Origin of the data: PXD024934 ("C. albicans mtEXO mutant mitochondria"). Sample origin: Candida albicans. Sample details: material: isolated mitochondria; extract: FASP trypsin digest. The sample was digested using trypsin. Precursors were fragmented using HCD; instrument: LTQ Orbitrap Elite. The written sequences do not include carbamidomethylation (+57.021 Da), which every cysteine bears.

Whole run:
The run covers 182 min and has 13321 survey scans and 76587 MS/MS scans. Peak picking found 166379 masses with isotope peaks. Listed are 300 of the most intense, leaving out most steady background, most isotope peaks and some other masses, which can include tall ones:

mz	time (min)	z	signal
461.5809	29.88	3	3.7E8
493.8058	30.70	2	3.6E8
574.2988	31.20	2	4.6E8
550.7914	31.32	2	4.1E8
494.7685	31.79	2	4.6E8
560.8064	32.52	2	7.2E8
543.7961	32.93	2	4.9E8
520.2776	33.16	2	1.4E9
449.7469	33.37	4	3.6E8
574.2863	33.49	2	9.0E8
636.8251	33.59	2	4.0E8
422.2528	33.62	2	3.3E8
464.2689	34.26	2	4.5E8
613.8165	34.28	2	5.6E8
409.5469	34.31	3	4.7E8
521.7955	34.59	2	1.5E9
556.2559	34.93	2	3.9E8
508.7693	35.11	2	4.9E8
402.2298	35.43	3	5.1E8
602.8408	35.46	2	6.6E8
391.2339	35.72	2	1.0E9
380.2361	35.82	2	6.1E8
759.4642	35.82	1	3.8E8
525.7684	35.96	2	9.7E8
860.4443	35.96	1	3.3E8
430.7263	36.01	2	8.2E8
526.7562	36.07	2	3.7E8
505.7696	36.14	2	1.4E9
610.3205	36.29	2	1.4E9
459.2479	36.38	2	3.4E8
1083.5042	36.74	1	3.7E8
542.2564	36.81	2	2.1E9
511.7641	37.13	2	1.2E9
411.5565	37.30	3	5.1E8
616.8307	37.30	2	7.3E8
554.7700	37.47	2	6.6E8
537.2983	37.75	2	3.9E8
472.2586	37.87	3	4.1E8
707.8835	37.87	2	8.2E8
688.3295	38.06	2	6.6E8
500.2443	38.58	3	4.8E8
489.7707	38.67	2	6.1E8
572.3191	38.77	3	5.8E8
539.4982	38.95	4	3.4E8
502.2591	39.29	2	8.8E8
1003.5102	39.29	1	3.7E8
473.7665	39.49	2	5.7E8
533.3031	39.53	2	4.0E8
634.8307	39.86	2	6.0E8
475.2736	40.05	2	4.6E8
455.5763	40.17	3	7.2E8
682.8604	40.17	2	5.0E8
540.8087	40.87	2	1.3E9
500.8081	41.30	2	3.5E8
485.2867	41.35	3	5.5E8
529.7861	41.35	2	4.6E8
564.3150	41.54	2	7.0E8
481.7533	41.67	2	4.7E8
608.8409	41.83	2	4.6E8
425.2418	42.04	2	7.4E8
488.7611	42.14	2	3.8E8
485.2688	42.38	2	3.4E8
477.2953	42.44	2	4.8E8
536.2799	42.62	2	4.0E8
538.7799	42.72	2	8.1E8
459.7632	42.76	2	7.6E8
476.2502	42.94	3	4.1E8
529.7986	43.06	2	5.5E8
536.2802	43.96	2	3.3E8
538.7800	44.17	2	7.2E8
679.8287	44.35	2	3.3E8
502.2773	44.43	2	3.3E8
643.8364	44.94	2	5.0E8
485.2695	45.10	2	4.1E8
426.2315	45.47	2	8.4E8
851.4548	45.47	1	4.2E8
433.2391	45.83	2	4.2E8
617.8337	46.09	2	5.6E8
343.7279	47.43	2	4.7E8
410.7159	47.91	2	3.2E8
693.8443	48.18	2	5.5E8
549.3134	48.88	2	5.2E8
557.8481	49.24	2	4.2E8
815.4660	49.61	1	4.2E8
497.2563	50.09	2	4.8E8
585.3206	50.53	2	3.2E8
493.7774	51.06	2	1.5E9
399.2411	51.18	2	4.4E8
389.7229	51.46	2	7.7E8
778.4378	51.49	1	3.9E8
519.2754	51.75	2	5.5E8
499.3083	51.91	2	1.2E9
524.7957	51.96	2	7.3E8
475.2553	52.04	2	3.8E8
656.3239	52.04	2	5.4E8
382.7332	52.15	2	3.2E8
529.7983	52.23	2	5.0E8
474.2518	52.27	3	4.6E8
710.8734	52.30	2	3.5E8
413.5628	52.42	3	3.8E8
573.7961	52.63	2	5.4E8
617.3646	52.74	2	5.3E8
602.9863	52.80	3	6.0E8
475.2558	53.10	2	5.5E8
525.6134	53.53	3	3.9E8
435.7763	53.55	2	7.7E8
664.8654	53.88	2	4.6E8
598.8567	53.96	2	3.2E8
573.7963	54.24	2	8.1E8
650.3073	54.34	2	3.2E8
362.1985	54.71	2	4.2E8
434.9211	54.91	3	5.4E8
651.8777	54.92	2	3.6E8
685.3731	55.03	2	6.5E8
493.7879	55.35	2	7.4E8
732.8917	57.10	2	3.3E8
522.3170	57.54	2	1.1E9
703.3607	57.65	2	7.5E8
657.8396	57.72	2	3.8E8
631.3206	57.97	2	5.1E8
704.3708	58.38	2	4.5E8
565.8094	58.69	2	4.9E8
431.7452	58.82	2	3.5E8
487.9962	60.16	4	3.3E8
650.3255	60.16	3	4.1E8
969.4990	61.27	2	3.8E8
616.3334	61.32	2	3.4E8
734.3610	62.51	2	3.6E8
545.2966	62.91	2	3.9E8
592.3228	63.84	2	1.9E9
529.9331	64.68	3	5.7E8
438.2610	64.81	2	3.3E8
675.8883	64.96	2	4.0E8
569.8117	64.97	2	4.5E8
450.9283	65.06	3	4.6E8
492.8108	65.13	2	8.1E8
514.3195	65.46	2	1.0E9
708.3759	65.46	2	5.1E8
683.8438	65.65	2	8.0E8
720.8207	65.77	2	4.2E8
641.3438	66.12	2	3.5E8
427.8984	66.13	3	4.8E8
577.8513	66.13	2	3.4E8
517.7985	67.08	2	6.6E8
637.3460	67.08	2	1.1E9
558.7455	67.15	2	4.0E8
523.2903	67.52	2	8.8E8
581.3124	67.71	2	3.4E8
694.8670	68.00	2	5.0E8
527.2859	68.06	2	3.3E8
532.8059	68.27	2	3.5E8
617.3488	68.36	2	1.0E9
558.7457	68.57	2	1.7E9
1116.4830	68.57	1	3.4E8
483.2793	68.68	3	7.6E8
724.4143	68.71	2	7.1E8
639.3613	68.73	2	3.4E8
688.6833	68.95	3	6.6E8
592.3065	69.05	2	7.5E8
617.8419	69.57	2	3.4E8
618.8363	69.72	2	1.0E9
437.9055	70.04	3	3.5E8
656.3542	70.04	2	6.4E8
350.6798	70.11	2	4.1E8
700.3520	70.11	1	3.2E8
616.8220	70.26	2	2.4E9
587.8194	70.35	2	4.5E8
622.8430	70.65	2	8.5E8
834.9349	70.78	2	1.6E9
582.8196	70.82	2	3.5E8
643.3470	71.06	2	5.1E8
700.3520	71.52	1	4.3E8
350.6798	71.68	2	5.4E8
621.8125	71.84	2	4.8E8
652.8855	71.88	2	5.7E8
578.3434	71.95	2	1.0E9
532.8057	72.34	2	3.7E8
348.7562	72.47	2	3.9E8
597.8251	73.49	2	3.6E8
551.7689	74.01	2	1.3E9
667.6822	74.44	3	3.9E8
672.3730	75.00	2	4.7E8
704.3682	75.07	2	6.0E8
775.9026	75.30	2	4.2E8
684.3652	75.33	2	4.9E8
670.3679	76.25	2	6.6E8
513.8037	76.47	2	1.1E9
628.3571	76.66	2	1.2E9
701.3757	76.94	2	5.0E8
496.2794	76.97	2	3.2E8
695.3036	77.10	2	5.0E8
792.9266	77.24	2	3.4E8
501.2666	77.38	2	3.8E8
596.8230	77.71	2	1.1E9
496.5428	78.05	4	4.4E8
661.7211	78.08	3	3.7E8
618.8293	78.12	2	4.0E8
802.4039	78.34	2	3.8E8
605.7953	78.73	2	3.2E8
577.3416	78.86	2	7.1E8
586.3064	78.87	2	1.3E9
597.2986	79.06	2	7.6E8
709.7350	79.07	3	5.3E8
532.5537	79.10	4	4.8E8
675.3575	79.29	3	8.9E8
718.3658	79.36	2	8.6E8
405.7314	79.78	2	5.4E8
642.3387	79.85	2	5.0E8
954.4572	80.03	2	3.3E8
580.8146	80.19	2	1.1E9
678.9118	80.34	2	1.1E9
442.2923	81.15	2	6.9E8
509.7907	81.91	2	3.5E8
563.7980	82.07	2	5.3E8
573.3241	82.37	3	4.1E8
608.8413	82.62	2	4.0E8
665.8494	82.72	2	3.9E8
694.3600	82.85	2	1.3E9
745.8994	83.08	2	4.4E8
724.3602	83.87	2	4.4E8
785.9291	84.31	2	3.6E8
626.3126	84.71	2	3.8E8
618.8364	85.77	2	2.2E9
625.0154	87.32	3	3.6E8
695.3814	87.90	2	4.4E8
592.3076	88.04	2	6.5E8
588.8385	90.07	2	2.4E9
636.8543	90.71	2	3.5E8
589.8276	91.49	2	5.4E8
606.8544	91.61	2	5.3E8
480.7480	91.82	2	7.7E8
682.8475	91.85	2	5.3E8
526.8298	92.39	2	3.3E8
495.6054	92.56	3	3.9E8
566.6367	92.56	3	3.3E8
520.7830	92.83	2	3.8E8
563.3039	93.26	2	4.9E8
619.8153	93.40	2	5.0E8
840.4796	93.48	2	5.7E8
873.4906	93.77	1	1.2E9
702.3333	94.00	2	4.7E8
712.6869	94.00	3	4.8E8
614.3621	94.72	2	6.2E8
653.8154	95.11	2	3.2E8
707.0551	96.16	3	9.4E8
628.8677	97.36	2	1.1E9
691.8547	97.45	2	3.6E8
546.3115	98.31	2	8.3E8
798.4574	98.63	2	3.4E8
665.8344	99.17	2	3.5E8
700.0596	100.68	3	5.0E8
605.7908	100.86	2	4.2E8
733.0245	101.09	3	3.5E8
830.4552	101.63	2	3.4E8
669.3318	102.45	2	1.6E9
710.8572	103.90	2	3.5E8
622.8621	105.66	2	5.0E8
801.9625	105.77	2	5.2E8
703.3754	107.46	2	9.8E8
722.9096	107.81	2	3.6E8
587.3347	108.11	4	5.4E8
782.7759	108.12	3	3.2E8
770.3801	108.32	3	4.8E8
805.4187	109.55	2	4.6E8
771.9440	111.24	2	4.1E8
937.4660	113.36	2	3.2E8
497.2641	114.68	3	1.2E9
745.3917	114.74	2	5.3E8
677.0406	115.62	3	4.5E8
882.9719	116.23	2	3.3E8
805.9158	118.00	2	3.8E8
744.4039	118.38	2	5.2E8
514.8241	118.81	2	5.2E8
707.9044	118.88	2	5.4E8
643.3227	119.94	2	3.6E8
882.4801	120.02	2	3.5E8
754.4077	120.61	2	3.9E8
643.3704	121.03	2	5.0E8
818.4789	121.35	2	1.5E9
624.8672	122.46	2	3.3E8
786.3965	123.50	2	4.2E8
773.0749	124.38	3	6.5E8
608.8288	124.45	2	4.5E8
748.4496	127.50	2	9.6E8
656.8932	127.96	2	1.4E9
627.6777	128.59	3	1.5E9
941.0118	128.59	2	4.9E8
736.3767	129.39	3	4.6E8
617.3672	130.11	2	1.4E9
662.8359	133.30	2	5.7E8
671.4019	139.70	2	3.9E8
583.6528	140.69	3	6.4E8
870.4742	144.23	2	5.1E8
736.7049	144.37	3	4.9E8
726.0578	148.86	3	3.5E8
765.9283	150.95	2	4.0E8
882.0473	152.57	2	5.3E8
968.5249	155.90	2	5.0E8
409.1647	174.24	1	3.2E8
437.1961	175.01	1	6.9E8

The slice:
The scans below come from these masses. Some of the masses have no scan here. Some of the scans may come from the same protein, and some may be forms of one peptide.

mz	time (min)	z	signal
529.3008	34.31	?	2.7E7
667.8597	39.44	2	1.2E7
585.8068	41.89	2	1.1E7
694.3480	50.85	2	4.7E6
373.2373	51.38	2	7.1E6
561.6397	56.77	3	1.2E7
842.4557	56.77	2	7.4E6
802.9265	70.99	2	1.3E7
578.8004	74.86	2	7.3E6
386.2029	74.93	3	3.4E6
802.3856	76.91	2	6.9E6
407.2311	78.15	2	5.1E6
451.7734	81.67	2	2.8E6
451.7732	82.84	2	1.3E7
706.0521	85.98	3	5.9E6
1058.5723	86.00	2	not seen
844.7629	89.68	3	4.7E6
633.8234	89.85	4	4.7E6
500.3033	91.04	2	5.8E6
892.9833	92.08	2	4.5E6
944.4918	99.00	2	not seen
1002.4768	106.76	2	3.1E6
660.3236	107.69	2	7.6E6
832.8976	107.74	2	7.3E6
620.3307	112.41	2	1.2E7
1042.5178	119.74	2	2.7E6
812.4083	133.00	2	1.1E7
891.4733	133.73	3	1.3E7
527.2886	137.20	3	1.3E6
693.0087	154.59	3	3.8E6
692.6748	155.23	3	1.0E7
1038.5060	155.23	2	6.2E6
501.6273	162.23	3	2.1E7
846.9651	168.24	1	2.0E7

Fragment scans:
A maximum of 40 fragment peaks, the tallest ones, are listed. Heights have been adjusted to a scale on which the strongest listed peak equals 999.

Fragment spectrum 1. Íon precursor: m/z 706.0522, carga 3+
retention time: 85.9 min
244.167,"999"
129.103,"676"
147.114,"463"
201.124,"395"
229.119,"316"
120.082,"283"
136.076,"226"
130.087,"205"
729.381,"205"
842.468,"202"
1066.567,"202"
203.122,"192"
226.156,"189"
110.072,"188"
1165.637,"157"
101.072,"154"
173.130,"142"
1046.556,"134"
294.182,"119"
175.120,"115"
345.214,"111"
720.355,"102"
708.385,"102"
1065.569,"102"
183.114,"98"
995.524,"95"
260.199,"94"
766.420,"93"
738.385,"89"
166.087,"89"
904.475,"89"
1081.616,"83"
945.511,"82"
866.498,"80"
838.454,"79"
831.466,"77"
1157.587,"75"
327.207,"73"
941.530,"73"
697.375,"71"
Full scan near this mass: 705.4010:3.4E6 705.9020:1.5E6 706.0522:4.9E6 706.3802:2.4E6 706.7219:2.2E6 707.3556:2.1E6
Candidate: VKGDTLDLVQTNDQNTLLK isolated at M+1 [90%]
Source protein: Nucleoporin (CAALFM_CR00230WA, A0A1D8PRM4)
Marked peaks:
101.072 → imm(Q)
129.103 → y1-H2O
130.087 → y1-NH3
147.114 → y1
260.199 → y2
729.381 → b7
831.466 → y7
842.468 → b8
941.530 → b9
945.511 → y8
1046.556 → y9
1157.587 → y10-NH3

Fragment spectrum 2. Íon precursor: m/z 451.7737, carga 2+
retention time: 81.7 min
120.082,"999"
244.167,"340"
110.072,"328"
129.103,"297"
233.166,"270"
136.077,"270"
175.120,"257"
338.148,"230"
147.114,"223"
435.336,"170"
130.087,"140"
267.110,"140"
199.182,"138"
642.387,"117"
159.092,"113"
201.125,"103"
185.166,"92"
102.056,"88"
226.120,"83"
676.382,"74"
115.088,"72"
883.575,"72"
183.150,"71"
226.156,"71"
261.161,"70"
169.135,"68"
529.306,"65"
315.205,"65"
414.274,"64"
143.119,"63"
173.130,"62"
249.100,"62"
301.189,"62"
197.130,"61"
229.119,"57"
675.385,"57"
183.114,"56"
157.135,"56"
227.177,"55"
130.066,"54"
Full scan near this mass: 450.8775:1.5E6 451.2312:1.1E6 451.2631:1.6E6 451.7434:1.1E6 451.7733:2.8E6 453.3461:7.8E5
Candidate: FLIDVAPK [99%]
Source protein: Nucleoporin (CAALFM_CR00230WA, A0A1D8PRM4)
Marked peaks:
120.082 → imm(F)
129.103 → y1-H2O
130.087 → y1-NH3
147.114 → y1
199.182 → int. LI-CO
201.125 → int. ID-CO
226.156 → y2-H2O
227.177 → int. LI
229.119 → int. ID
233.166 → a2
244.167 → y2
261.161 → b2
315.205 → y3
414.274 → y4
529.306 → y5
642.387 → y6

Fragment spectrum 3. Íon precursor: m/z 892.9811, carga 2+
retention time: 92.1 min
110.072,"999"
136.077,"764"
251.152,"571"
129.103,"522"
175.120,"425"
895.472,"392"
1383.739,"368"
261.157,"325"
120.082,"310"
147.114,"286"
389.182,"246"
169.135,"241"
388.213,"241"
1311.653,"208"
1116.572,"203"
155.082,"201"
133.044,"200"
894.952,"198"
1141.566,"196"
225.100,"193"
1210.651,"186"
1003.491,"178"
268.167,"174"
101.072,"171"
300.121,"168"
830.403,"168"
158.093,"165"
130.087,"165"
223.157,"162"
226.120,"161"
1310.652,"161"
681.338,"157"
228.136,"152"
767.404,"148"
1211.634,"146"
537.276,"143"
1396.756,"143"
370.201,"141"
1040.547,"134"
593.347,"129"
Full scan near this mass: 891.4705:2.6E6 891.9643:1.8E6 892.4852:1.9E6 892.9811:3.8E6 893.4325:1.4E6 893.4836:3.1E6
Candidate: LHHSVAVINYLFENK isolated at M+1 [99%]
Source protein: Nucleoporin (CAALFM_CR00230WA, A0A1D8PRM4)
Marked peaks:
110.072 → imm(H)
120.082 → imm(F)
129.103 → y1-H2O
130.087 → y1-NH3
136.077 → imm(Y)
147.114 → y1
223.157 → a2
225.100 → int. HS
228.136 → int. IN
251.152 → b2
261.157 → y2
370.201 → b3-H2O
388.213 → b3
767.404 → y13^2
1040.547 → y8
1210.651 → y10
1396.756 → y12

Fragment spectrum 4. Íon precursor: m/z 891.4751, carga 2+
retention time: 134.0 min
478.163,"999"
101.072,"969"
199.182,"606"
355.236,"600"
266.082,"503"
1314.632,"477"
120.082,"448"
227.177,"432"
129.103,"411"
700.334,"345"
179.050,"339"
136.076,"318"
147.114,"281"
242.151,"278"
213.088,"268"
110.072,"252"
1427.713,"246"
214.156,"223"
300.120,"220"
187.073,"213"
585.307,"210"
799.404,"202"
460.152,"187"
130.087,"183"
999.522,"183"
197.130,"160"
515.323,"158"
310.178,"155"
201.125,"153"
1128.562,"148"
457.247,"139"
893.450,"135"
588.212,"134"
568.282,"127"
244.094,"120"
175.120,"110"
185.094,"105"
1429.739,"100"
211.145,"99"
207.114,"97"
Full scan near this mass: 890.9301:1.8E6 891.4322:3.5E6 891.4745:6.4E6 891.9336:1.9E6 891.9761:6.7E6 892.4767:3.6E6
Candidate: LLQLGEESLVDQFYK [99%]
Source protein: Nucleoporin (CAALFM_CR00230WA, A0A1D8PRM4)
Marked peaks:
101.072 → imm(Q)
120.082 → imm(F)
129.103 → y1-H2O
130.087 → y1-NH3
136.076 → imm(Y)
147.114 → y1
187.073 → int. GE
199.182 → a2
201.125 → int. SL
214.156 → int. LQ-CO
227.177 → b2
242.151 → int. LQ
244.094 → int. DQ
310.178 → y2
355.236 → b3
457.247 → y3
568.282 → y4-NH3
585.307 → y4
700.334 → y5
799.404 → y6
999.522 → y8
1128.562 → y9
1314.632 → y11
1427.713 → y12

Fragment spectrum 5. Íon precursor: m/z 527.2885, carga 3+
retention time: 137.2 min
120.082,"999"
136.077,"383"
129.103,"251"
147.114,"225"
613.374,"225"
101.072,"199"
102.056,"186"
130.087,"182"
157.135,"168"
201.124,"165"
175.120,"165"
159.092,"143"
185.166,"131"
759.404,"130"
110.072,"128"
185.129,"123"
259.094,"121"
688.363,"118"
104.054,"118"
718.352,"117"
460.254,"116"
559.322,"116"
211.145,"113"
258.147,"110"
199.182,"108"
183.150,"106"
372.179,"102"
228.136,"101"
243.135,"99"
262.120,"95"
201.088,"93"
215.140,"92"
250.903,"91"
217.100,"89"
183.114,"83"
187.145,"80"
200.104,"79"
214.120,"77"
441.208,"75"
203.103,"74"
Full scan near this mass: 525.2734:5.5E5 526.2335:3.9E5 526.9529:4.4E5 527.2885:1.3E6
Candidate: FNMSLLLAEVNAQK isolated at M+2 [90%]
Source protein: Nucleoporin (CAALFM_CR00230WA, A0A1D8PRM4)
Marked peaks:
101.072 → imm(Q)
102.056 → imm(E)
104.054 → imm(M)
120.082 → imm(F)
129.103 → y1-H2O
130.087 → y1-NH3
147.114 → y1
258.147 → y2-NH3
262.120 → b2
460.254 → y4
559.322 → y5
688.363 → y6
759.404 → y7

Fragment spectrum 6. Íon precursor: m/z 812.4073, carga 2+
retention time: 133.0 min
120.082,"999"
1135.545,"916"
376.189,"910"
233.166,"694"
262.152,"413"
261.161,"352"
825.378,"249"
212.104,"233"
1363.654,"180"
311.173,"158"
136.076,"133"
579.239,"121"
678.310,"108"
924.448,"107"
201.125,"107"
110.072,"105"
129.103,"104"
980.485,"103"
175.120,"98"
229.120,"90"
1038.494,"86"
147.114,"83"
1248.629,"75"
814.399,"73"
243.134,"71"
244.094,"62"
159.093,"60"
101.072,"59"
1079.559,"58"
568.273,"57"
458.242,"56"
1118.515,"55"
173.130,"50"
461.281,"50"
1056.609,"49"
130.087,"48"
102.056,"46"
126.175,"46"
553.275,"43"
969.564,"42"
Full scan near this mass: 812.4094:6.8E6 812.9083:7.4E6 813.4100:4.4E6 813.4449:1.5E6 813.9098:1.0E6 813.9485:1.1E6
Candidate: FIDLPNVFVSDDSR [99%]
Source protein: Nucleoporin (CAALFM_CR00230WA, A0A1D8PRM4)
Marked peaks:
120.082 → imm(F)
175.120 → y1
201.125 → int. ID-CO
212.104 → int. PN
229.120 → int. ID
233.166 → a2
261.161 → b2
262.152 → y2
311.173 → int. PNV
376.189 → b3
458.242 → int. PNVF
568.273 → y10^2
579.239 → y5
678.310 → y6
825.378 → y7
924.448 → y8
1038.494 → y9
1118.515 → y10-NH3
1135.545 → y10
1248.629 → y11
1363.654 → y12

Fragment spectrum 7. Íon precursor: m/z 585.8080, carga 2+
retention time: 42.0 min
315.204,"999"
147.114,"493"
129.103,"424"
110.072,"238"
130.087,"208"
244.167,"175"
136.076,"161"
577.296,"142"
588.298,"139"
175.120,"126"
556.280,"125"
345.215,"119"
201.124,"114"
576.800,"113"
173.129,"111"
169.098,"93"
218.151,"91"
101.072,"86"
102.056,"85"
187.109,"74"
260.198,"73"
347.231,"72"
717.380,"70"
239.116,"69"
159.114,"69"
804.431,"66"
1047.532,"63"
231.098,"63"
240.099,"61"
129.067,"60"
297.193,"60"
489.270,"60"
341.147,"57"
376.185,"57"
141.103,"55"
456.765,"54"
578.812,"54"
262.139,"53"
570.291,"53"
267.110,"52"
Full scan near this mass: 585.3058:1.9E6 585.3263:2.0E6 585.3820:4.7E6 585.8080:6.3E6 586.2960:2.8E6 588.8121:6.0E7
Candidate: EESHELVSLK [90%]
Source protein: Nucleoporin (CAALFM_CR00230WA, A0A1D8PRM4)
Marked peaks:
102.056 → a1
110.072 → imm(H)
129.103 → y1-H2O
130.087 → y1-NH3
147.114 → y1
231.098 → a2
260.198 → y2
347.231 → y3
456.765 → y8^2
576.800 → precursor-H2O^2
577.296 → precursor-NH3^2

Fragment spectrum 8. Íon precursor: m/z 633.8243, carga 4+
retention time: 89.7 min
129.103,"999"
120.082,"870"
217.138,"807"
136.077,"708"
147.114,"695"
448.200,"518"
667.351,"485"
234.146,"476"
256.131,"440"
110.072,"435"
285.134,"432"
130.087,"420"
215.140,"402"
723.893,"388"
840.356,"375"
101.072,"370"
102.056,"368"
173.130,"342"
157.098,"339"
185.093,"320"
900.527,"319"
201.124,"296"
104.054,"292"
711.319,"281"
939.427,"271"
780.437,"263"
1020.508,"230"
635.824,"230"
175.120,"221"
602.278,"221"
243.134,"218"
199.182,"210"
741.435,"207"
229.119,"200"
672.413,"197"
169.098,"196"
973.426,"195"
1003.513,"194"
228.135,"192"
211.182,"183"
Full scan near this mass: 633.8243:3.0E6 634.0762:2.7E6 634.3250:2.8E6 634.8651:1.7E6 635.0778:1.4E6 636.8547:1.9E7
Candidate: FHYPGNQELLNAVRPGYENVSK [90%]
Source protein: Nucleoporin (CAALFM_CR00230WA, A0A1D8PRM4)
Marked peaks:
101.072 → imm(Q)
102.056 → imm(E)
110.072 → imm(H)
120.082 → imm(F)
129.103 → y1-H2O
130.087 → y1-NH3
136.077 → imm(Y)
147.114 → y1
215.140 → int. EL-CO
228.135 → int. LN
234.146 → y2
243.134 → int. EL
285.134 → b2
448.200 → b3
602.278 → b5
667.351 → y12^2
723.893 → y13^2
780.437 → y14^2
973.426 → b8

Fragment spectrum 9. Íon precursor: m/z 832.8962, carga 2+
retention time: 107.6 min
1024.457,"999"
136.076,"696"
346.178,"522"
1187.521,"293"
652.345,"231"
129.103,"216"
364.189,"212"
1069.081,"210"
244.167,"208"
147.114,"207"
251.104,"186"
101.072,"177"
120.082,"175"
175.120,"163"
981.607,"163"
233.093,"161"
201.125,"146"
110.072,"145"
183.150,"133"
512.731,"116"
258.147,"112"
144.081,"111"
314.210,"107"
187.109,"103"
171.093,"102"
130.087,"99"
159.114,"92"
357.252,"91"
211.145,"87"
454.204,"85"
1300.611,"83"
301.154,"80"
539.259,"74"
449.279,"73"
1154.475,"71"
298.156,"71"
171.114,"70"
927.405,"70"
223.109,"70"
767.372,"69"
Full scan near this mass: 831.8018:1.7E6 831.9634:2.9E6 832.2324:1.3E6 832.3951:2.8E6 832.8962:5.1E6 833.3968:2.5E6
Candidate: YSLLYPCDLGSGYR isolated at M+1 [99%]
Source protein: Nucleoporin (CAALFM_CR00230WA, A0A1D8PRM4)
Marked peaks:
136.076 → imm(Y)
171.114 → int. LG
175.120 → y1
201.125 → int. SL
223.109 → a2
233.093 → b2-H2O
251.104 → b2
258.147 → int. LGS
314.210 → int. SLL
346.178 → b3-H2O
364.189 → b3
512.731 → y9^2
539.259 → y5
652.345 → y6
767.372 → y7
927.405 → y8
1024.457 → y9
1187.521 → y10
1300.611 → y11

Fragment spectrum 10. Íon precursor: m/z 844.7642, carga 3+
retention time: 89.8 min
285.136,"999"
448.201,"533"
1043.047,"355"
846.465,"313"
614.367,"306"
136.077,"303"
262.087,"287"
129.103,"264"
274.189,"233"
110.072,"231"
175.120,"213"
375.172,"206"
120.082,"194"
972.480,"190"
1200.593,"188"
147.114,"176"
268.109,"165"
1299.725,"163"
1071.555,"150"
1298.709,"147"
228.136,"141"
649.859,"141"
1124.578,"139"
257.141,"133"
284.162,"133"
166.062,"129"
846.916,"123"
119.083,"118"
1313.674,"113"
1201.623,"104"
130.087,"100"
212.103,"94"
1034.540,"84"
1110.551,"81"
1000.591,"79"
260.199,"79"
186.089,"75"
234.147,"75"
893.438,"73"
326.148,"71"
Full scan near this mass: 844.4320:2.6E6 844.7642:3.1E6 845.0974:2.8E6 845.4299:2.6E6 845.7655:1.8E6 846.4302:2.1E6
Same neutral mass as scan 8, at another charge and at about the same time. Shared peaks include scan 8's b2, b3, y1 and y2.
Candidate: FHYPGNQELLNAVRPGYENVSK [60%]
Source protein: Nucleoporin (CAALFM_CR00230WA, A0A1D8PRM4), if the peptide is right
Marked peaks:
110.072 → imm(H)
120.082 → imm(F)
129.103 → y1-H2O
130.087 → y1-NH3
136.077 → imm(Y)
147.114 → y1
186.089 → int. NA
228.136 → int. LN
234.147 → y2
257.141 → a2
285.136 → b2
448.201 → b3
893.438 → y8
1034.540 → y19-NH3^2
1043.047 → y19^2
1124.578 → y20^2
Probable second peptide in the scan: TCLLEVENDPTQLR (2+, m/z 844.42): y1 175.120, b2 262.087, b3 375.172, y5 614.367, y8 972.480, y9 1071.555, y10 1200.593, y11 1313.674

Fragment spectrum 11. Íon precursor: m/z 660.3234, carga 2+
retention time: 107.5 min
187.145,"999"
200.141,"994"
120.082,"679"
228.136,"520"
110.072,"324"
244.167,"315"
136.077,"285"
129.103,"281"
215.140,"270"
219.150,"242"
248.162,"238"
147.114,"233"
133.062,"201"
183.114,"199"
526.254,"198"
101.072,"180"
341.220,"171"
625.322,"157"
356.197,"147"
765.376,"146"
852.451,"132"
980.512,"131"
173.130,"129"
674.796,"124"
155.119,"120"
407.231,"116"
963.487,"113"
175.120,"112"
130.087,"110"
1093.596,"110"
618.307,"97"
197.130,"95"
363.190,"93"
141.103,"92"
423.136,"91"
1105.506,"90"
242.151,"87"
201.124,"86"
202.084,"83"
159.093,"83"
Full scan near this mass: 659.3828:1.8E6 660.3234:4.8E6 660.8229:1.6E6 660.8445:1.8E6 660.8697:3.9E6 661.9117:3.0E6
Candidate: TIFDCIYYPK [90%]
Source protein: Nucleoporin (CAALFM_CR00230WA, A0A1D8PRM4)
Marked peaks:
120.082 → imm(F)
129.103 → y1-H2O
130.087 → y1-NH3
136.077 → imm(Y)
147.114 → y1
187.145 → a2
197.130 → b2-H2O
215.140 → b2
244.167 → y2
407.231 → y3
423.136 → int. FDC
1105.506 → y8
Probable second peptide in the scan: NLIQNIVYDTK (2+, m/z 660.87): b2 228.136, y2 248.162, b3 341.220, y3 363.190, y4 526.254, y5 625.322, y7 852.451, y8 980.512, y9 1093.596

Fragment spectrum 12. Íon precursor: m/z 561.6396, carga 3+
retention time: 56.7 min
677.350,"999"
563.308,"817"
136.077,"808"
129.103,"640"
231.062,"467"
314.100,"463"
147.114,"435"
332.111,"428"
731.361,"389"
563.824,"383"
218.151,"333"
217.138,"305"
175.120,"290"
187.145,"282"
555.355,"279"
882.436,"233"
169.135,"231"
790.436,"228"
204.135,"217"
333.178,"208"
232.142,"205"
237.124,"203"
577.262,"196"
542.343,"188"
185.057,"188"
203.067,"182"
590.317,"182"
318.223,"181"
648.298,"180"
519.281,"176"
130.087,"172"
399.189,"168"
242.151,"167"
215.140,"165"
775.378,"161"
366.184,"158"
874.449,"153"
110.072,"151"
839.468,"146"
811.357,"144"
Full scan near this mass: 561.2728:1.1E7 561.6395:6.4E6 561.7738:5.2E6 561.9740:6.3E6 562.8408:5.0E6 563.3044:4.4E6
Candidate: LGDASKPVALPSGDEVK [60%]
Source protein: Nucleoporin (CAALFM_CR00230WA, A0A1D8PRM4), if the peptide is right
Marked peaks:
129.103 → y1-H2O
130.087 → y1-NH3
147.114 → y1
366.184 → y7^2
731.361 → y7
839.468 → b9
Probable second peptide in the scan: DDTISASVDAK (2+, m/z 561.27): y2 218.151, b2 231.062, b3 332.111, y3 333.178, y5 519.281, y6 590.317, y7 677.350

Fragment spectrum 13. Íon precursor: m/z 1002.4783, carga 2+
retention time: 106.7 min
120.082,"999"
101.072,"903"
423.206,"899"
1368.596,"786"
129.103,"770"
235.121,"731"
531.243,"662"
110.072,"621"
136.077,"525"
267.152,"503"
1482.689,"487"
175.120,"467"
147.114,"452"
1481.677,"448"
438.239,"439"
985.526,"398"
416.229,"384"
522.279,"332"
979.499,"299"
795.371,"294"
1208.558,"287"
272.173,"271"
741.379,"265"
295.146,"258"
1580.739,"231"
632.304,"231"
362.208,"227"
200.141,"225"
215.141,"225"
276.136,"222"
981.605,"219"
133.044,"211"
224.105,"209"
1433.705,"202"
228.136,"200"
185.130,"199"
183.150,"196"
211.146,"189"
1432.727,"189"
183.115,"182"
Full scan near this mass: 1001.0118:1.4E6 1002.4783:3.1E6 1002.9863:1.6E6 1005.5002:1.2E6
Candidate: FFQVICNDAIYSEGPSR isolated at M+1 [99%]
Source protein: Nucleoporin (CAALFM_CR00230WA, A0A1D8PRM4)
Marked peaks:
101.072 → imm(Q)
120.082 → imm(F)
133.044 → imm(C(cam))
136.077 → imm(Y)
175.120 → y1
185.130 → int. AI
200.141 → int. QV-CO
228.136 → int. QV
267.152 → a2
276.136 → int. FQ
295.146 → b2
416.229 → y4
423.206 → b3
522.279 → b4
632.304 → y6
795.371 → y7
979.499 → y9
1208.558 → y11
1368.596 → y12
1481.677 → y13
1482.689 → y13 M+1
1580.739 → y14

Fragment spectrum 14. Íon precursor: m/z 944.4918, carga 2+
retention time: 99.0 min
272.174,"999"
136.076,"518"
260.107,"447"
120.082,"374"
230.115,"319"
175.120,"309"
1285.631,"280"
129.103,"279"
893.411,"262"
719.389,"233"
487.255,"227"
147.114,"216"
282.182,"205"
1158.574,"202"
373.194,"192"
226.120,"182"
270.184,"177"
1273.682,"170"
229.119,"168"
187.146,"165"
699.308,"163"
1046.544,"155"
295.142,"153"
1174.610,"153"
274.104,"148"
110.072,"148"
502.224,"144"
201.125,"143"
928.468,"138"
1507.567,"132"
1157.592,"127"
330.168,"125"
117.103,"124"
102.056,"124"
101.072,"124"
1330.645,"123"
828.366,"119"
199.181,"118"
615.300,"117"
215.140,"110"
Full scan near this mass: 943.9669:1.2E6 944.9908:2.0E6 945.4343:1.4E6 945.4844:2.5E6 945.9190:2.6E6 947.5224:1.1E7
Candidate: GDTLDLVQTNDQNTLLK [90%]
Source protein: Nucleoporin (CAALFM_CR00230WA, A0A1D8PRM4)
Marked peaks:
101.072 → imm(Q)
129.103 → y1-H2O
147.114 → y1
274.104 → b3
615.300 → b6
928.468 → y8-NH3
1046.544 → y9
1157.592 → y10-NH3
1174.610 → y10
1273.682 → y11

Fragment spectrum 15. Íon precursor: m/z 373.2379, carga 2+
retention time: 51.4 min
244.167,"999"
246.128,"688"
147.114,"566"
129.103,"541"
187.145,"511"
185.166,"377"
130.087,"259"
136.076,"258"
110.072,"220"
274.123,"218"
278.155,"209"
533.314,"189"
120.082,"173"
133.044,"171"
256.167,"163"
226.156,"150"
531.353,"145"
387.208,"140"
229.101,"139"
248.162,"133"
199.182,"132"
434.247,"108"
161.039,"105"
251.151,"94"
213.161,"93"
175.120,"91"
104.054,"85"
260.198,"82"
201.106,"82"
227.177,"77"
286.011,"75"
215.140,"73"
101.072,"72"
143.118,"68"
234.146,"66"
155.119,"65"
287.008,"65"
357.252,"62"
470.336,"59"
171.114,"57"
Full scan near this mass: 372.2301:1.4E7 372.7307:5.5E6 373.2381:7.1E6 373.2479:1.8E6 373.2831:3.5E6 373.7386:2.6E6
Candidate: LVVGVMK [95%]
Source protein: Nucleoporin (CAALFM_CR00230WA, A0A1D8PRM4)
Marked peaks:
104.054 → imm(M)
129.103 → y1-H2O
130.087 → y1-NH3
147.114 → y1
185.166 → a2
213.161 → b2
256.167 → int. VVG
278.155 → y2
387.208 → int. VGVM
434.247 → y4
533.314 → y5

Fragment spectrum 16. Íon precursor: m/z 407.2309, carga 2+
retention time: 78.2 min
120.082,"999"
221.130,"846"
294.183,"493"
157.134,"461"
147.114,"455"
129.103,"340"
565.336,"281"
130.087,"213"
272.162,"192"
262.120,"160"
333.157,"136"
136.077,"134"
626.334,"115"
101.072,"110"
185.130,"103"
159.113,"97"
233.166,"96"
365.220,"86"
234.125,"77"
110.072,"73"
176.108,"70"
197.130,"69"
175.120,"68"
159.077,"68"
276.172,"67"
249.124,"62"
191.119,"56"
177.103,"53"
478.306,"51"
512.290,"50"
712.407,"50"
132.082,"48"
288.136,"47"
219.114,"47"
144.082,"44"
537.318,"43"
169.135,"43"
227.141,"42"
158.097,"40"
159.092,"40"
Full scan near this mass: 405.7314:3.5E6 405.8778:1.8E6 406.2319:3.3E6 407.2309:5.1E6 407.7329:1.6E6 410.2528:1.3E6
Candidate: TFSALFK [98%]
Source protein: Nucleoporin (CAALFM_CR00230WA, A0A1D8PRM4)
Marked peaks:
120.082 → imm(F)
129.103 → y1-H2O
130.087 → y1-NH3
147.114 → y1
157.134 → int. AL-CO
159.077 → int. SA
185.130 → int. AL
221.130 → a2
249.124 → b2
272.162 → int. SAL
276.172 → y2-H2O
294.183 → y2
478.306 → y4
565.336 → y5
712.407 → y6

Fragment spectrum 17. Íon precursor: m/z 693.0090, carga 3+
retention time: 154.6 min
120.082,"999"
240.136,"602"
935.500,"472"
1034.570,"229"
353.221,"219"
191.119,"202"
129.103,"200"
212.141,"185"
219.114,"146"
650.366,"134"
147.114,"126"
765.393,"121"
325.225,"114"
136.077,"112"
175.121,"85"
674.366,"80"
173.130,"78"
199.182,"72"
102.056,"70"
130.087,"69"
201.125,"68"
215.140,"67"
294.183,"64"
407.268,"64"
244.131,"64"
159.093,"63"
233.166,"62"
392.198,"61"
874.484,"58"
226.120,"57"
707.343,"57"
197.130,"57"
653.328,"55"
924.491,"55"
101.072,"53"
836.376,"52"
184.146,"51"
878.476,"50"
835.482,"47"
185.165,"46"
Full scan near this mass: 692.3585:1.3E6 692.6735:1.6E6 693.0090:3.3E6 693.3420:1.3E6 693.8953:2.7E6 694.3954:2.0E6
Candidate: FAFIDKFEELEDSLNMK isolated at M+1 [90%]
Source protein: Nucleoporin (CAALFM_CR00230WA, A0A1D8PRM4)
Marked peaks:
102.056 → imm(E)
120.082 → imm(F)
129.103 → y1-H2O
130.087 → y1-NH3
147.114 → y1
191.119 → a2
219.114 → b2
392.198 → y3
707.343 → y6

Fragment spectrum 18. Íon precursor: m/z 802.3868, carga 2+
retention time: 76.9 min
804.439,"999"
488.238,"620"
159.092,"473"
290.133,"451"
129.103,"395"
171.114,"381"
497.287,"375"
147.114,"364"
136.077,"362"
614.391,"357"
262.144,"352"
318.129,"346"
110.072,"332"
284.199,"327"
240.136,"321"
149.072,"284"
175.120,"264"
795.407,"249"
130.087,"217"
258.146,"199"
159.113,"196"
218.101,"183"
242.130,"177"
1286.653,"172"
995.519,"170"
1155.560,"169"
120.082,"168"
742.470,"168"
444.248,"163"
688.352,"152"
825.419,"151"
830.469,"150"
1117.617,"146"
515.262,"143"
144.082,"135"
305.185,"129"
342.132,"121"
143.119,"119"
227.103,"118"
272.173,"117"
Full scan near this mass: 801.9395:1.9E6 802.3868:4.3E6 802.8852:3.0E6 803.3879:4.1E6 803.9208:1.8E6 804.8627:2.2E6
Candidate: WMYQGLHSLPEDK [99%]
Source protein: Nucleoporin (CAALFM_CR00230WA, A0A1D8PRM4)
Marked peaks:
110.072 → imm(H)
129.103 → y1-H2O
130.087 → y1-NH3
136.077 → imm(Y)
147.114 → y1
159.092 → imm(W)
262.144 → y2
290.133 → a2
318.129 → b2
342.132 → int. PED
488.238 → y4
688.352 → y6
825.419 → y7
995.519 → y9
1286.653 → y11

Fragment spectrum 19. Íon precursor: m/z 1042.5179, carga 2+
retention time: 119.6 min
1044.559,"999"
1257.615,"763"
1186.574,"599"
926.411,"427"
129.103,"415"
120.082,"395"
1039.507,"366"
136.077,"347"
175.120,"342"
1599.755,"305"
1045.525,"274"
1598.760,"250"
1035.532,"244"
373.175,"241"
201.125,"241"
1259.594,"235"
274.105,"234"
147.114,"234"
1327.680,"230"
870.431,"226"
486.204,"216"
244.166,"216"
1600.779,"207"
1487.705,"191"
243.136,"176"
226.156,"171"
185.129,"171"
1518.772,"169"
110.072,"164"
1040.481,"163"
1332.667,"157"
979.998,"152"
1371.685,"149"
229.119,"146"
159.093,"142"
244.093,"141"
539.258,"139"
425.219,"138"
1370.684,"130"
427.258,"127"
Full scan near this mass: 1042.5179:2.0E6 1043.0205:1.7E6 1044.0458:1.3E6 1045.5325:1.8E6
Candidate: VTGDINNLAFINCINYSR [99%]
Source protein: Nucleoporin (CAALFM_CR00230WA, A0A1D8PRM4)
Marked peaks:
120.082 → imm(F)
136.077 → imm(Y)
175.120 → y1
185.129 → int. LA
201.125 → b2
229.119 → int. DI
274.105 → int. TGD
373.175 → b4
425.219 → y3
539.258 → y4
926.411 → y7
1039.507 → y8
1045.525 → b10
1186.574 → y9
1257.615 → y10
1370.684 → y11
1371.685 → y11 M+1
1598.760 → y13
1599.755 → y13 M+1

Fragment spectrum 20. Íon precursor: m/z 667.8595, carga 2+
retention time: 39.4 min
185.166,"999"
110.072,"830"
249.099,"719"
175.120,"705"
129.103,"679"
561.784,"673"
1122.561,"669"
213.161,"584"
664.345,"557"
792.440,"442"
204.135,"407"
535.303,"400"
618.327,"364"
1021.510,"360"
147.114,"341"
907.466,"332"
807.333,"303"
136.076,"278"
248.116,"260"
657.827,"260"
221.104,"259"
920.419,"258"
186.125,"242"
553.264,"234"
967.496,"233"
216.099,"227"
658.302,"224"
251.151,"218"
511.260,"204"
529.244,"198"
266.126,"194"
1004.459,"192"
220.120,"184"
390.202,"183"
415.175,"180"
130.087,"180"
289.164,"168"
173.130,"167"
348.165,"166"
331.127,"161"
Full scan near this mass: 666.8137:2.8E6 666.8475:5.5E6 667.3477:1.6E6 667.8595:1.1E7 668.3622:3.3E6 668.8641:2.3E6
Candidate: VLTNDKEFVNR [99%]
Source protein: Nucleoporin (CAALFM_CR00230WA, A0A1D8PRM4)
Marked peaks:
175.120 → y1
185.166 → a2
213.161 → b2
216.099 → int. TN
289.164 → y2
331.127 → int. TND
511.260 → y8^2
535.303 → y4
561.784 → y9^2
618.327 → y10^2
664.345 → y5
792.440 → y6
907.466 → y7
1021.510 → y8
1122.561 → y9

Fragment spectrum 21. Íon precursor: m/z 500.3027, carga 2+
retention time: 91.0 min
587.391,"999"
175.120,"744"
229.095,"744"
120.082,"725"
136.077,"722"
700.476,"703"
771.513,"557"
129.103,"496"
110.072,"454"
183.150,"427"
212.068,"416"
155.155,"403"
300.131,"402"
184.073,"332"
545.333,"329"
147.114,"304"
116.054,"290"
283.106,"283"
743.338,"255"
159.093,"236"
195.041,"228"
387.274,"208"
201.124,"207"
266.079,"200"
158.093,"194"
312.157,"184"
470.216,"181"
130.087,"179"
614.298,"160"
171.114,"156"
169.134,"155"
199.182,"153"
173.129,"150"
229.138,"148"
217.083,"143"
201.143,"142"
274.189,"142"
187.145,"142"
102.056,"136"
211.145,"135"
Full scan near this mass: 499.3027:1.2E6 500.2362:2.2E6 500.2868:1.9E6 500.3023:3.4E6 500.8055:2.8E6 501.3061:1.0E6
Candidate: NNALSLLVR [99%]
Source protein: Nucleoporin (CAALFM_CR00230WA, A0A1D8PRM4)
Marked peaks:
158.093 → y1-NH3
173.129 → int. LS-CO
175.120 → y1
201.124 → int. LS
212.068 → b2-NH3
229.095 → b2
274.189 → y2
283.106 → b3-NH3
300.131 → b3
387.274 → y3
587.391 → y5
700.476 → y6
771.513 → y7

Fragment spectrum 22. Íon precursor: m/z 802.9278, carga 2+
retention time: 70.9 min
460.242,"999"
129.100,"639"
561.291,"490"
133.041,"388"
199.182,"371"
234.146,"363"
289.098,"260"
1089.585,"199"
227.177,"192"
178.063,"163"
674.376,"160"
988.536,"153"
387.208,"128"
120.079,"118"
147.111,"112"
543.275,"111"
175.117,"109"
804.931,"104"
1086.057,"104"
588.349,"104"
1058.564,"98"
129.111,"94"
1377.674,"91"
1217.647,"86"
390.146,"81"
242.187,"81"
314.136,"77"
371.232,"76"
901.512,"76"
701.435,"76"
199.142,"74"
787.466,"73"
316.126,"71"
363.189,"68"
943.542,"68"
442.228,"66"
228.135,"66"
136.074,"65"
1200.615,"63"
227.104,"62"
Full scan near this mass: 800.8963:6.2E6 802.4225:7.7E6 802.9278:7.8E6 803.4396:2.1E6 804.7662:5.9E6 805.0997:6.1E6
Candidate: LLCQTSNLITPESK isolated at M+1 [99%]
Source protein: Nucleoporin (CAALFM_CR00230WA, A0A1D8PRM4)
Marked peaks:
199.182 → a2
227.104 → int. PE
227.177 → b2
228.135 → int. NL
234.146 → y2
289.098 → int. CQ
314.136 → int. PES
363.189 → y3
387.208 → b3
390.146 → int. CQT
442.228 → y4-H2O
460.242 → y4
543.275 → y5-H2O
561.291 → y5
674.376 → y6
787.466 → y7
901.512 → y8
988.536 → y9
1089.585 → y10
1200.615 → y11-NH3
1217.647 → y11
1377.674 → y12

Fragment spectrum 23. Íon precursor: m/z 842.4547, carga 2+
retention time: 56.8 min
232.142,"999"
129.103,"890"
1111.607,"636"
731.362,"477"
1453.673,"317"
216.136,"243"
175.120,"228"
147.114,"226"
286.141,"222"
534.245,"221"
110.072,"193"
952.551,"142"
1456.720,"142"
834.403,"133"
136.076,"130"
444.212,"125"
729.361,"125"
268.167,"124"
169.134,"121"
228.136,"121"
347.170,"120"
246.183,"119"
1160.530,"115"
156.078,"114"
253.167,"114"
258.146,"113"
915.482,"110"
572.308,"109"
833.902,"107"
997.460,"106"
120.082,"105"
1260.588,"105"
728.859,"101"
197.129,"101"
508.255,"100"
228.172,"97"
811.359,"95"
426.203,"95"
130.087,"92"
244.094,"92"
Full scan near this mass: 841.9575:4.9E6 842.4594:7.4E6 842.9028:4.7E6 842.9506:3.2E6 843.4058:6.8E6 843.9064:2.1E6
Candidate: LGDASKPVALPSGDEVK isolated at M+1 [90%]
Source protein: Nucleoporin (CAALFM_CR00230WA, A0A1D8PRM4)
Marked peaks:
129.103 → y1-H2O
130.087 → y1-NH3
147.114 → y1
228.172 → y2-H2O
244.094 → int. GDA
246.183 → y2
258.146 → a3
268.167 → int. PVA
286.141 → b3
426.203 → b5-H2O
444.212 → b5
572.308 → b6
731.362 → y7
915.482 → y9
952.551 → b10
1111.607 → y11

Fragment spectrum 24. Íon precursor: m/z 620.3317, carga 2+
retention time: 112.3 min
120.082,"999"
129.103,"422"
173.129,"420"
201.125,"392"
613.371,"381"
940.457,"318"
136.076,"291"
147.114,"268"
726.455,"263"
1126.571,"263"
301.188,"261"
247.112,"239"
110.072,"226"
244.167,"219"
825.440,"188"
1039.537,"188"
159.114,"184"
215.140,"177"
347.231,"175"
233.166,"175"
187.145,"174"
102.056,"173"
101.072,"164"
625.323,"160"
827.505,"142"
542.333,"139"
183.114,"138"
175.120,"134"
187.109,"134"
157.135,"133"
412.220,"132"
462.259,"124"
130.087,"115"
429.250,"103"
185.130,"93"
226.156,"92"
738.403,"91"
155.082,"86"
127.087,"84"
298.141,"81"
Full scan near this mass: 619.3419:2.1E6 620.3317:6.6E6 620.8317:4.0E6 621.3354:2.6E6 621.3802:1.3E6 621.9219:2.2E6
Candidate: ISVDSLYDSLK [99%]
Source protein: Nucleoporin (CAALFM_CR00230WA, A0A1D8PRM4)
Marked peaks:
129.103 → y1-H2O
130.087 → y1-NH3
136.076 → imm(Y)
147.114 → y1
173.129 → a2
183.114 → b2-H2O
201.125 → b2
347.231 → y3
462.259 → y4
625.323 → y5
738.403 → y6
825.440 → y7
1039.537 → y9
1126.571 → y10

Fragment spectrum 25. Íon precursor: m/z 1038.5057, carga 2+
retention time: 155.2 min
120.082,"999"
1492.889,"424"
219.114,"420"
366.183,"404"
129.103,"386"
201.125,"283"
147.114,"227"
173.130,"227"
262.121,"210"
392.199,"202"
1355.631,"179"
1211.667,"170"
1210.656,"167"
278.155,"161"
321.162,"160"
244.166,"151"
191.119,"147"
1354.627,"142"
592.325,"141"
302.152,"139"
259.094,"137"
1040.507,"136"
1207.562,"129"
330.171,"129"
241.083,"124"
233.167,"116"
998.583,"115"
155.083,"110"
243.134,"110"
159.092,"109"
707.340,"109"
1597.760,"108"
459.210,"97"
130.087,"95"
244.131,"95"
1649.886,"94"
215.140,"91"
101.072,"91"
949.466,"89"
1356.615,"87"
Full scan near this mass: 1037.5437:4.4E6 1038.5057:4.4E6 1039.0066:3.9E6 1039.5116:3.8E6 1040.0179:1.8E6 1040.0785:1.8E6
Candidate: FAFIDKFEELEDSLNMK [99%]
Source protein: Nucleoporin (CAALFM_CR00230WA, A0A1D8PRM4)
Marked peaks:
120.082 → imm(F)
129.103 → y1-H2O
130.087 → y1-NH3
147.114 → y1
173.130 → int. SL-CO
191.119 → a2
201.125 → int. SL
215.140 → int. EL-CO
219.114 → b2
241.083 → int. EE-H2O
243.134 → int. EL
244.131 → int. DK
259.094 → int. EE
278.155 → y2
366.183 → b3
392.199 → y3
707.340 → y6
949.466 → y8
1207.562 → y10
1354.627 → y11
1355.631 → y11 M+1
1597.760 → y13

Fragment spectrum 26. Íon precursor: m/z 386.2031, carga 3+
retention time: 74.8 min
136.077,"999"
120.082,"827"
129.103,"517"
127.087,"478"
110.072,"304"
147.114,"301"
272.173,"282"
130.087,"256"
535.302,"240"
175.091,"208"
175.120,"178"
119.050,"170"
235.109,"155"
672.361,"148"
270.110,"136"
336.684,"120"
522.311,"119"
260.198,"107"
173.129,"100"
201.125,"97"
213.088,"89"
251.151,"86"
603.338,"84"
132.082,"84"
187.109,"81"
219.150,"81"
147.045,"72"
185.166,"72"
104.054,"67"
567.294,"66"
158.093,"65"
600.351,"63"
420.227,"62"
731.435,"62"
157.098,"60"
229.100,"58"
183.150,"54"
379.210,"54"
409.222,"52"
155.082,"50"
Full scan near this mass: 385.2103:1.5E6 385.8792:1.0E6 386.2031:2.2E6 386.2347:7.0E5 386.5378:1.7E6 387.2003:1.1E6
Candidate: YDFKDDILK [99%]
Source protein: Nucleoporin (CAALFM_CR00230WA, A0A1D8PRM4)
Marked peaks:
120.082 → imm(F)
129.103 → y1-H2O
130.087 → y1-NH3
136.077 → imm(Y)
147.114 → y1
260.198 → y2
603.338 → y5
731.435 → y6

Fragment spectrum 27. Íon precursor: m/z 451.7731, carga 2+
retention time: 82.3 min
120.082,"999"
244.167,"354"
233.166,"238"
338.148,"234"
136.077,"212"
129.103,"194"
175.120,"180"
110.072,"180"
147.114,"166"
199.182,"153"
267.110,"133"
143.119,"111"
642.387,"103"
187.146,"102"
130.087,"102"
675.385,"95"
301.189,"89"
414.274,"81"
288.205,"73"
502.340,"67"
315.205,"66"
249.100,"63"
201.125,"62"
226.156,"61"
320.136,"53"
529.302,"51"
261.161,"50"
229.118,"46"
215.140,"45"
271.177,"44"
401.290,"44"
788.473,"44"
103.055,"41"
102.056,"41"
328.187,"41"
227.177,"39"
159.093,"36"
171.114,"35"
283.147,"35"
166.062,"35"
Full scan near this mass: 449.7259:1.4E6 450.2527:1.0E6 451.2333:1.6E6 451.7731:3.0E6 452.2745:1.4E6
The same precursor as scan 2. The peaks in common include that scan's b2, y1, y2, y3, y4, y5 and y6.
Candidate: FLIDVAPK [99%]
Source protein: Nucleoporin (CAALFM_CR00230WA, A0A1D8PRM4)
Marked peaks:
120.082 → imm(F)
129.103 → y1-H2O
130.087 → y1-NH3
143.119 → int. VA-CO
147.114 → y1
171.114 → int. VA
199.182 → int. LI-CO
201.125 → int. ID-CO
226.156 → y2-H2O
227.177 → int. LI
229.118 → int. ID
233.166 → a2
244.167 → y2
261.161 → b2
315.205 → y3
328.187 → int. IDV
414.274 → y4
529.302 → y5
642.387 → y6

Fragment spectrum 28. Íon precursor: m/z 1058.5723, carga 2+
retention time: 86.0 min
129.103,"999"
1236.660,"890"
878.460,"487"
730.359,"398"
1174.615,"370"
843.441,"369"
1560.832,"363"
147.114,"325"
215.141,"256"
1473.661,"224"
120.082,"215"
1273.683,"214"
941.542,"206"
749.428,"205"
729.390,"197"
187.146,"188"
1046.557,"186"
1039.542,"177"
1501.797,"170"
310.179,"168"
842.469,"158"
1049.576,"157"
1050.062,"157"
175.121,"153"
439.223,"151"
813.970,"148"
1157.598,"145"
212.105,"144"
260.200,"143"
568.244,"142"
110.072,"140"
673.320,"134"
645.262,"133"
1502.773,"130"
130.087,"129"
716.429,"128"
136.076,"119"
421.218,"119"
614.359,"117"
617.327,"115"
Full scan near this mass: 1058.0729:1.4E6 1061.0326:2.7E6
Candidate: VKGDTLDLVQTNDQNTLLK isolated at M+1 [90%]
Source protein: Nucleoporin (CAALFM_CR00230WA, A0A1D8PRM4)
Marked peaks:
129.103 → y1-H2O
130.087 → y1-NH3
147.114 → y1
260.200 → y2
614.359 → b6
716.429 → y6
729.390 → b7
842.469 → b8
941.542 → b9
1046.557 → y9
1049.576 → precursor-NH3^2
1157.598 → y10-NH3
1174.615 → y10
1273.683 → y11
1501.797 → y13

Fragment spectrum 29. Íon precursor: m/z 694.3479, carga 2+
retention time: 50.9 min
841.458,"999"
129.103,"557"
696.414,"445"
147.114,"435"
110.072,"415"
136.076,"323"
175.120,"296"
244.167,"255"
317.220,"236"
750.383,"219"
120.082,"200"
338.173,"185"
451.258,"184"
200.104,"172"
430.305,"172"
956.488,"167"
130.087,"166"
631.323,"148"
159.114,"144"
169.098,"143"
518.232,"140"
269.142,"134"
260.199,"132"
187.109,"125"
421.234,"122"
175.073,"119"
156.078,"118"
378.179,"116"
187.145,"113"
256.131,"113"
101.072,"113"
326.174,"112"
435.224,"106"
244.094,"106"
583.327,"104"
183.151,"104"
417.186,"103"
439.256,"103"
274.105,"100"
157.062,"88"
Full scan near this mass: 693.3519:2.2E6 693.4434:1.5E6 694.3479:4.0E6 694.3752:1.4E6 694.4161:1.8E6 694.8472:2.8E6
Candidate: VSSSADPLLNNDR [99%]
Source protein: Nucleoporin (CAALFM_CR00230WA, A0A1D8PRM4)
Marked peaks:
159.114 → a2
169.098 → b2-H2O
175.120 → y1
187.109 → b2
256.131 → b3-H2O
274.105 → int. SAD
326.174 → int. DPL
421.234 → y7^2
439.256 → int. DPLL
518.232 → y4
631.323 → y5
841.458 → y7
956.488 → y8

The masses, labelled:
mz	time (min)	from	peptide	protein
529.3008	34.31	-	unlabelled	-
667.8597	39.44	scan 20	VLTNDKEFVNR	Nucleoporin (A0A1D8PRM4)
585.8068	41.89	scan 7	EESHELVSLK	Nucleoporin (A0A1D8PRM4)
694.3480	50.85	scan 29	VSSSADPLLNNDR	Nucleoporin (A0A1D8PRM4)
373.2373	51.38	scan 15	LVVGVMK	Nucleoporin (A0A1D8PRM4)
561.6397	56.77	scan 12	LGDASKPVALPSGDEVK (uncertain)	Nucleoporin (A0A1D8PRM4), if the peptide is right
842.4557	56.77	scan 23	LGDASKPVALPSGDEVK isolated at M+1	Nucleoporin (A0A1D8PRM4)
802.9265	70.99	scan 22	LLCQTSNLITPESK isolated at M+1	Nucleoporin (A0A1D8PRM4)
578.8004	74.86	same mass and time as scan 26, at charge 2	YDFKDDILK	Nucleoporin (A0A1D8PRM4)
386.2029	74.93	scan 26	YDFKDDILK	Nucleoporin (A0A1D8PRM4)
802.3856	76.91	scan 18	WMYQGLHSLPEDK	Nucleoporin (A0A1D8PRM4)
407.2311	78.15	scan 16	TFSALFK	Nucleoporin (A0A1D8PRM4)
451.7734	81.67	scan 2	FLIDVAPK	Nucleoporin (A0A1D8PRM4)
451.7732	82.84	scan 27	FLIDVAPK	Nucleoporin (A0A1D8PRM4)
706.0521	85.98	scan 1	VKGDTLDLVQTNDQNTLLK isolated at M+1	Nucleoporin (A0A1D8PRM4)
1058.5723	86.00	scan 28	VKGDTLDLVQTNDQNTLLK isolated at M+1	Nucleoporin (A0A1D8PRM4)
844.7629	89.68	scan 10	FHYPGNQELLNAVRPGYENVSK (uncertain)	Nucleoporin (A0A1D8PRM4), if the peptide is right
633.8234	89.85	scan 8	FHYPGNQELLNAVRPGYENVSK	Nucleoporin (A0A1D8PRM4)
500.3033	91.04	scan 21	NNALSLLVR	Nucleoporin (A0A1D8PRM4)
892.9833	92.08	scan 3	LHHSVAVINYLFENK isolated at M+1	Nucleoporin (A0A1D8PRM4)
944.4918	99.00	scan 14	GDTLDLVQTNDQNTLLK	Nucleoporin (A0A1D8PRM4)
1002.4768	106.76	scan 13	FFQVICNDAIYSEGPSR isolated at M+1	Nucleoporin (A0A1D8PRM4)
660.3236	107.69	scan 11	TIFDCIYYPK	Nucleoporin (A0A1D8PRM4)
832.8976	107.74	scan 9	YSLLYPCDLGSGYR isolated at M+1	Nucleoporin (A0A1D8PRM4)
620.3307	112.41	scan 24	ISVDSLYDSLK	Nucleoporin (A0A1D8PRM4)
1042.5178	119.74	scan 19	VTGDINNLAFINCINYSR	Nucleoporin (A0A1D8PRM4)
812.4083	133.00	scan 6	FIDLPNVFVSDDSR	Nucleoporin (A0A1D8PRM4)
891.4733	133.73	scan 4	LLQLGEESLVDQFYK	Nucleoporin (A0A1D8PRM4)
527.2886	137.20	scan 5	FNMSLLLAEVNAQK isolated at M+2	Nucleoporin (A0A1D8PRM4)
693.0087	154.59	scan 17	FAFIDKFEELEDSLNMK isolated at M+1	Nucleoporin (A0A1D8PRM4)
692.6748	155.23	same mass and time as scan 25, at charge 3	FAFIDKFEELEDSLNMK	Nucleoporin (A0A1D8PRM4)
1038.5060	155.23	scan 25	FAFIDKFEELEDSLNMK	Nucleoporin (A0A1D8PRM4)
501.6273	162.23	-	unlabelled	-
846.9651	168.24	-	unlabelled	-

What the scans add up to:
- Scans 1, 2, 3, 4, 5, 6, 7, 8, 9, 11, 13, 14, 15, 16, 17, 18, 19, 20, 21, 22, 23, 24, 25, 26, 27, 28 and 29: 24 peptides of Nucleoporin (CAALFM_CR00230WA, A0A1D8PRM4). These scans cover residues 56-72, 178-195, 258-272, 329-337, 391-412, 595-605, 729-742, 776-788, 846-859, 912-919, 948-969, 1043-1052, 1107-1119, 1135-1151, 1181-1199, 1340-1350, 1380-1393, 1408-1421, 1590-1606, 1635-1643, 1798-1804 and 1821-1830 of its 1847 residues. Scans 10 and 12 may belong here too.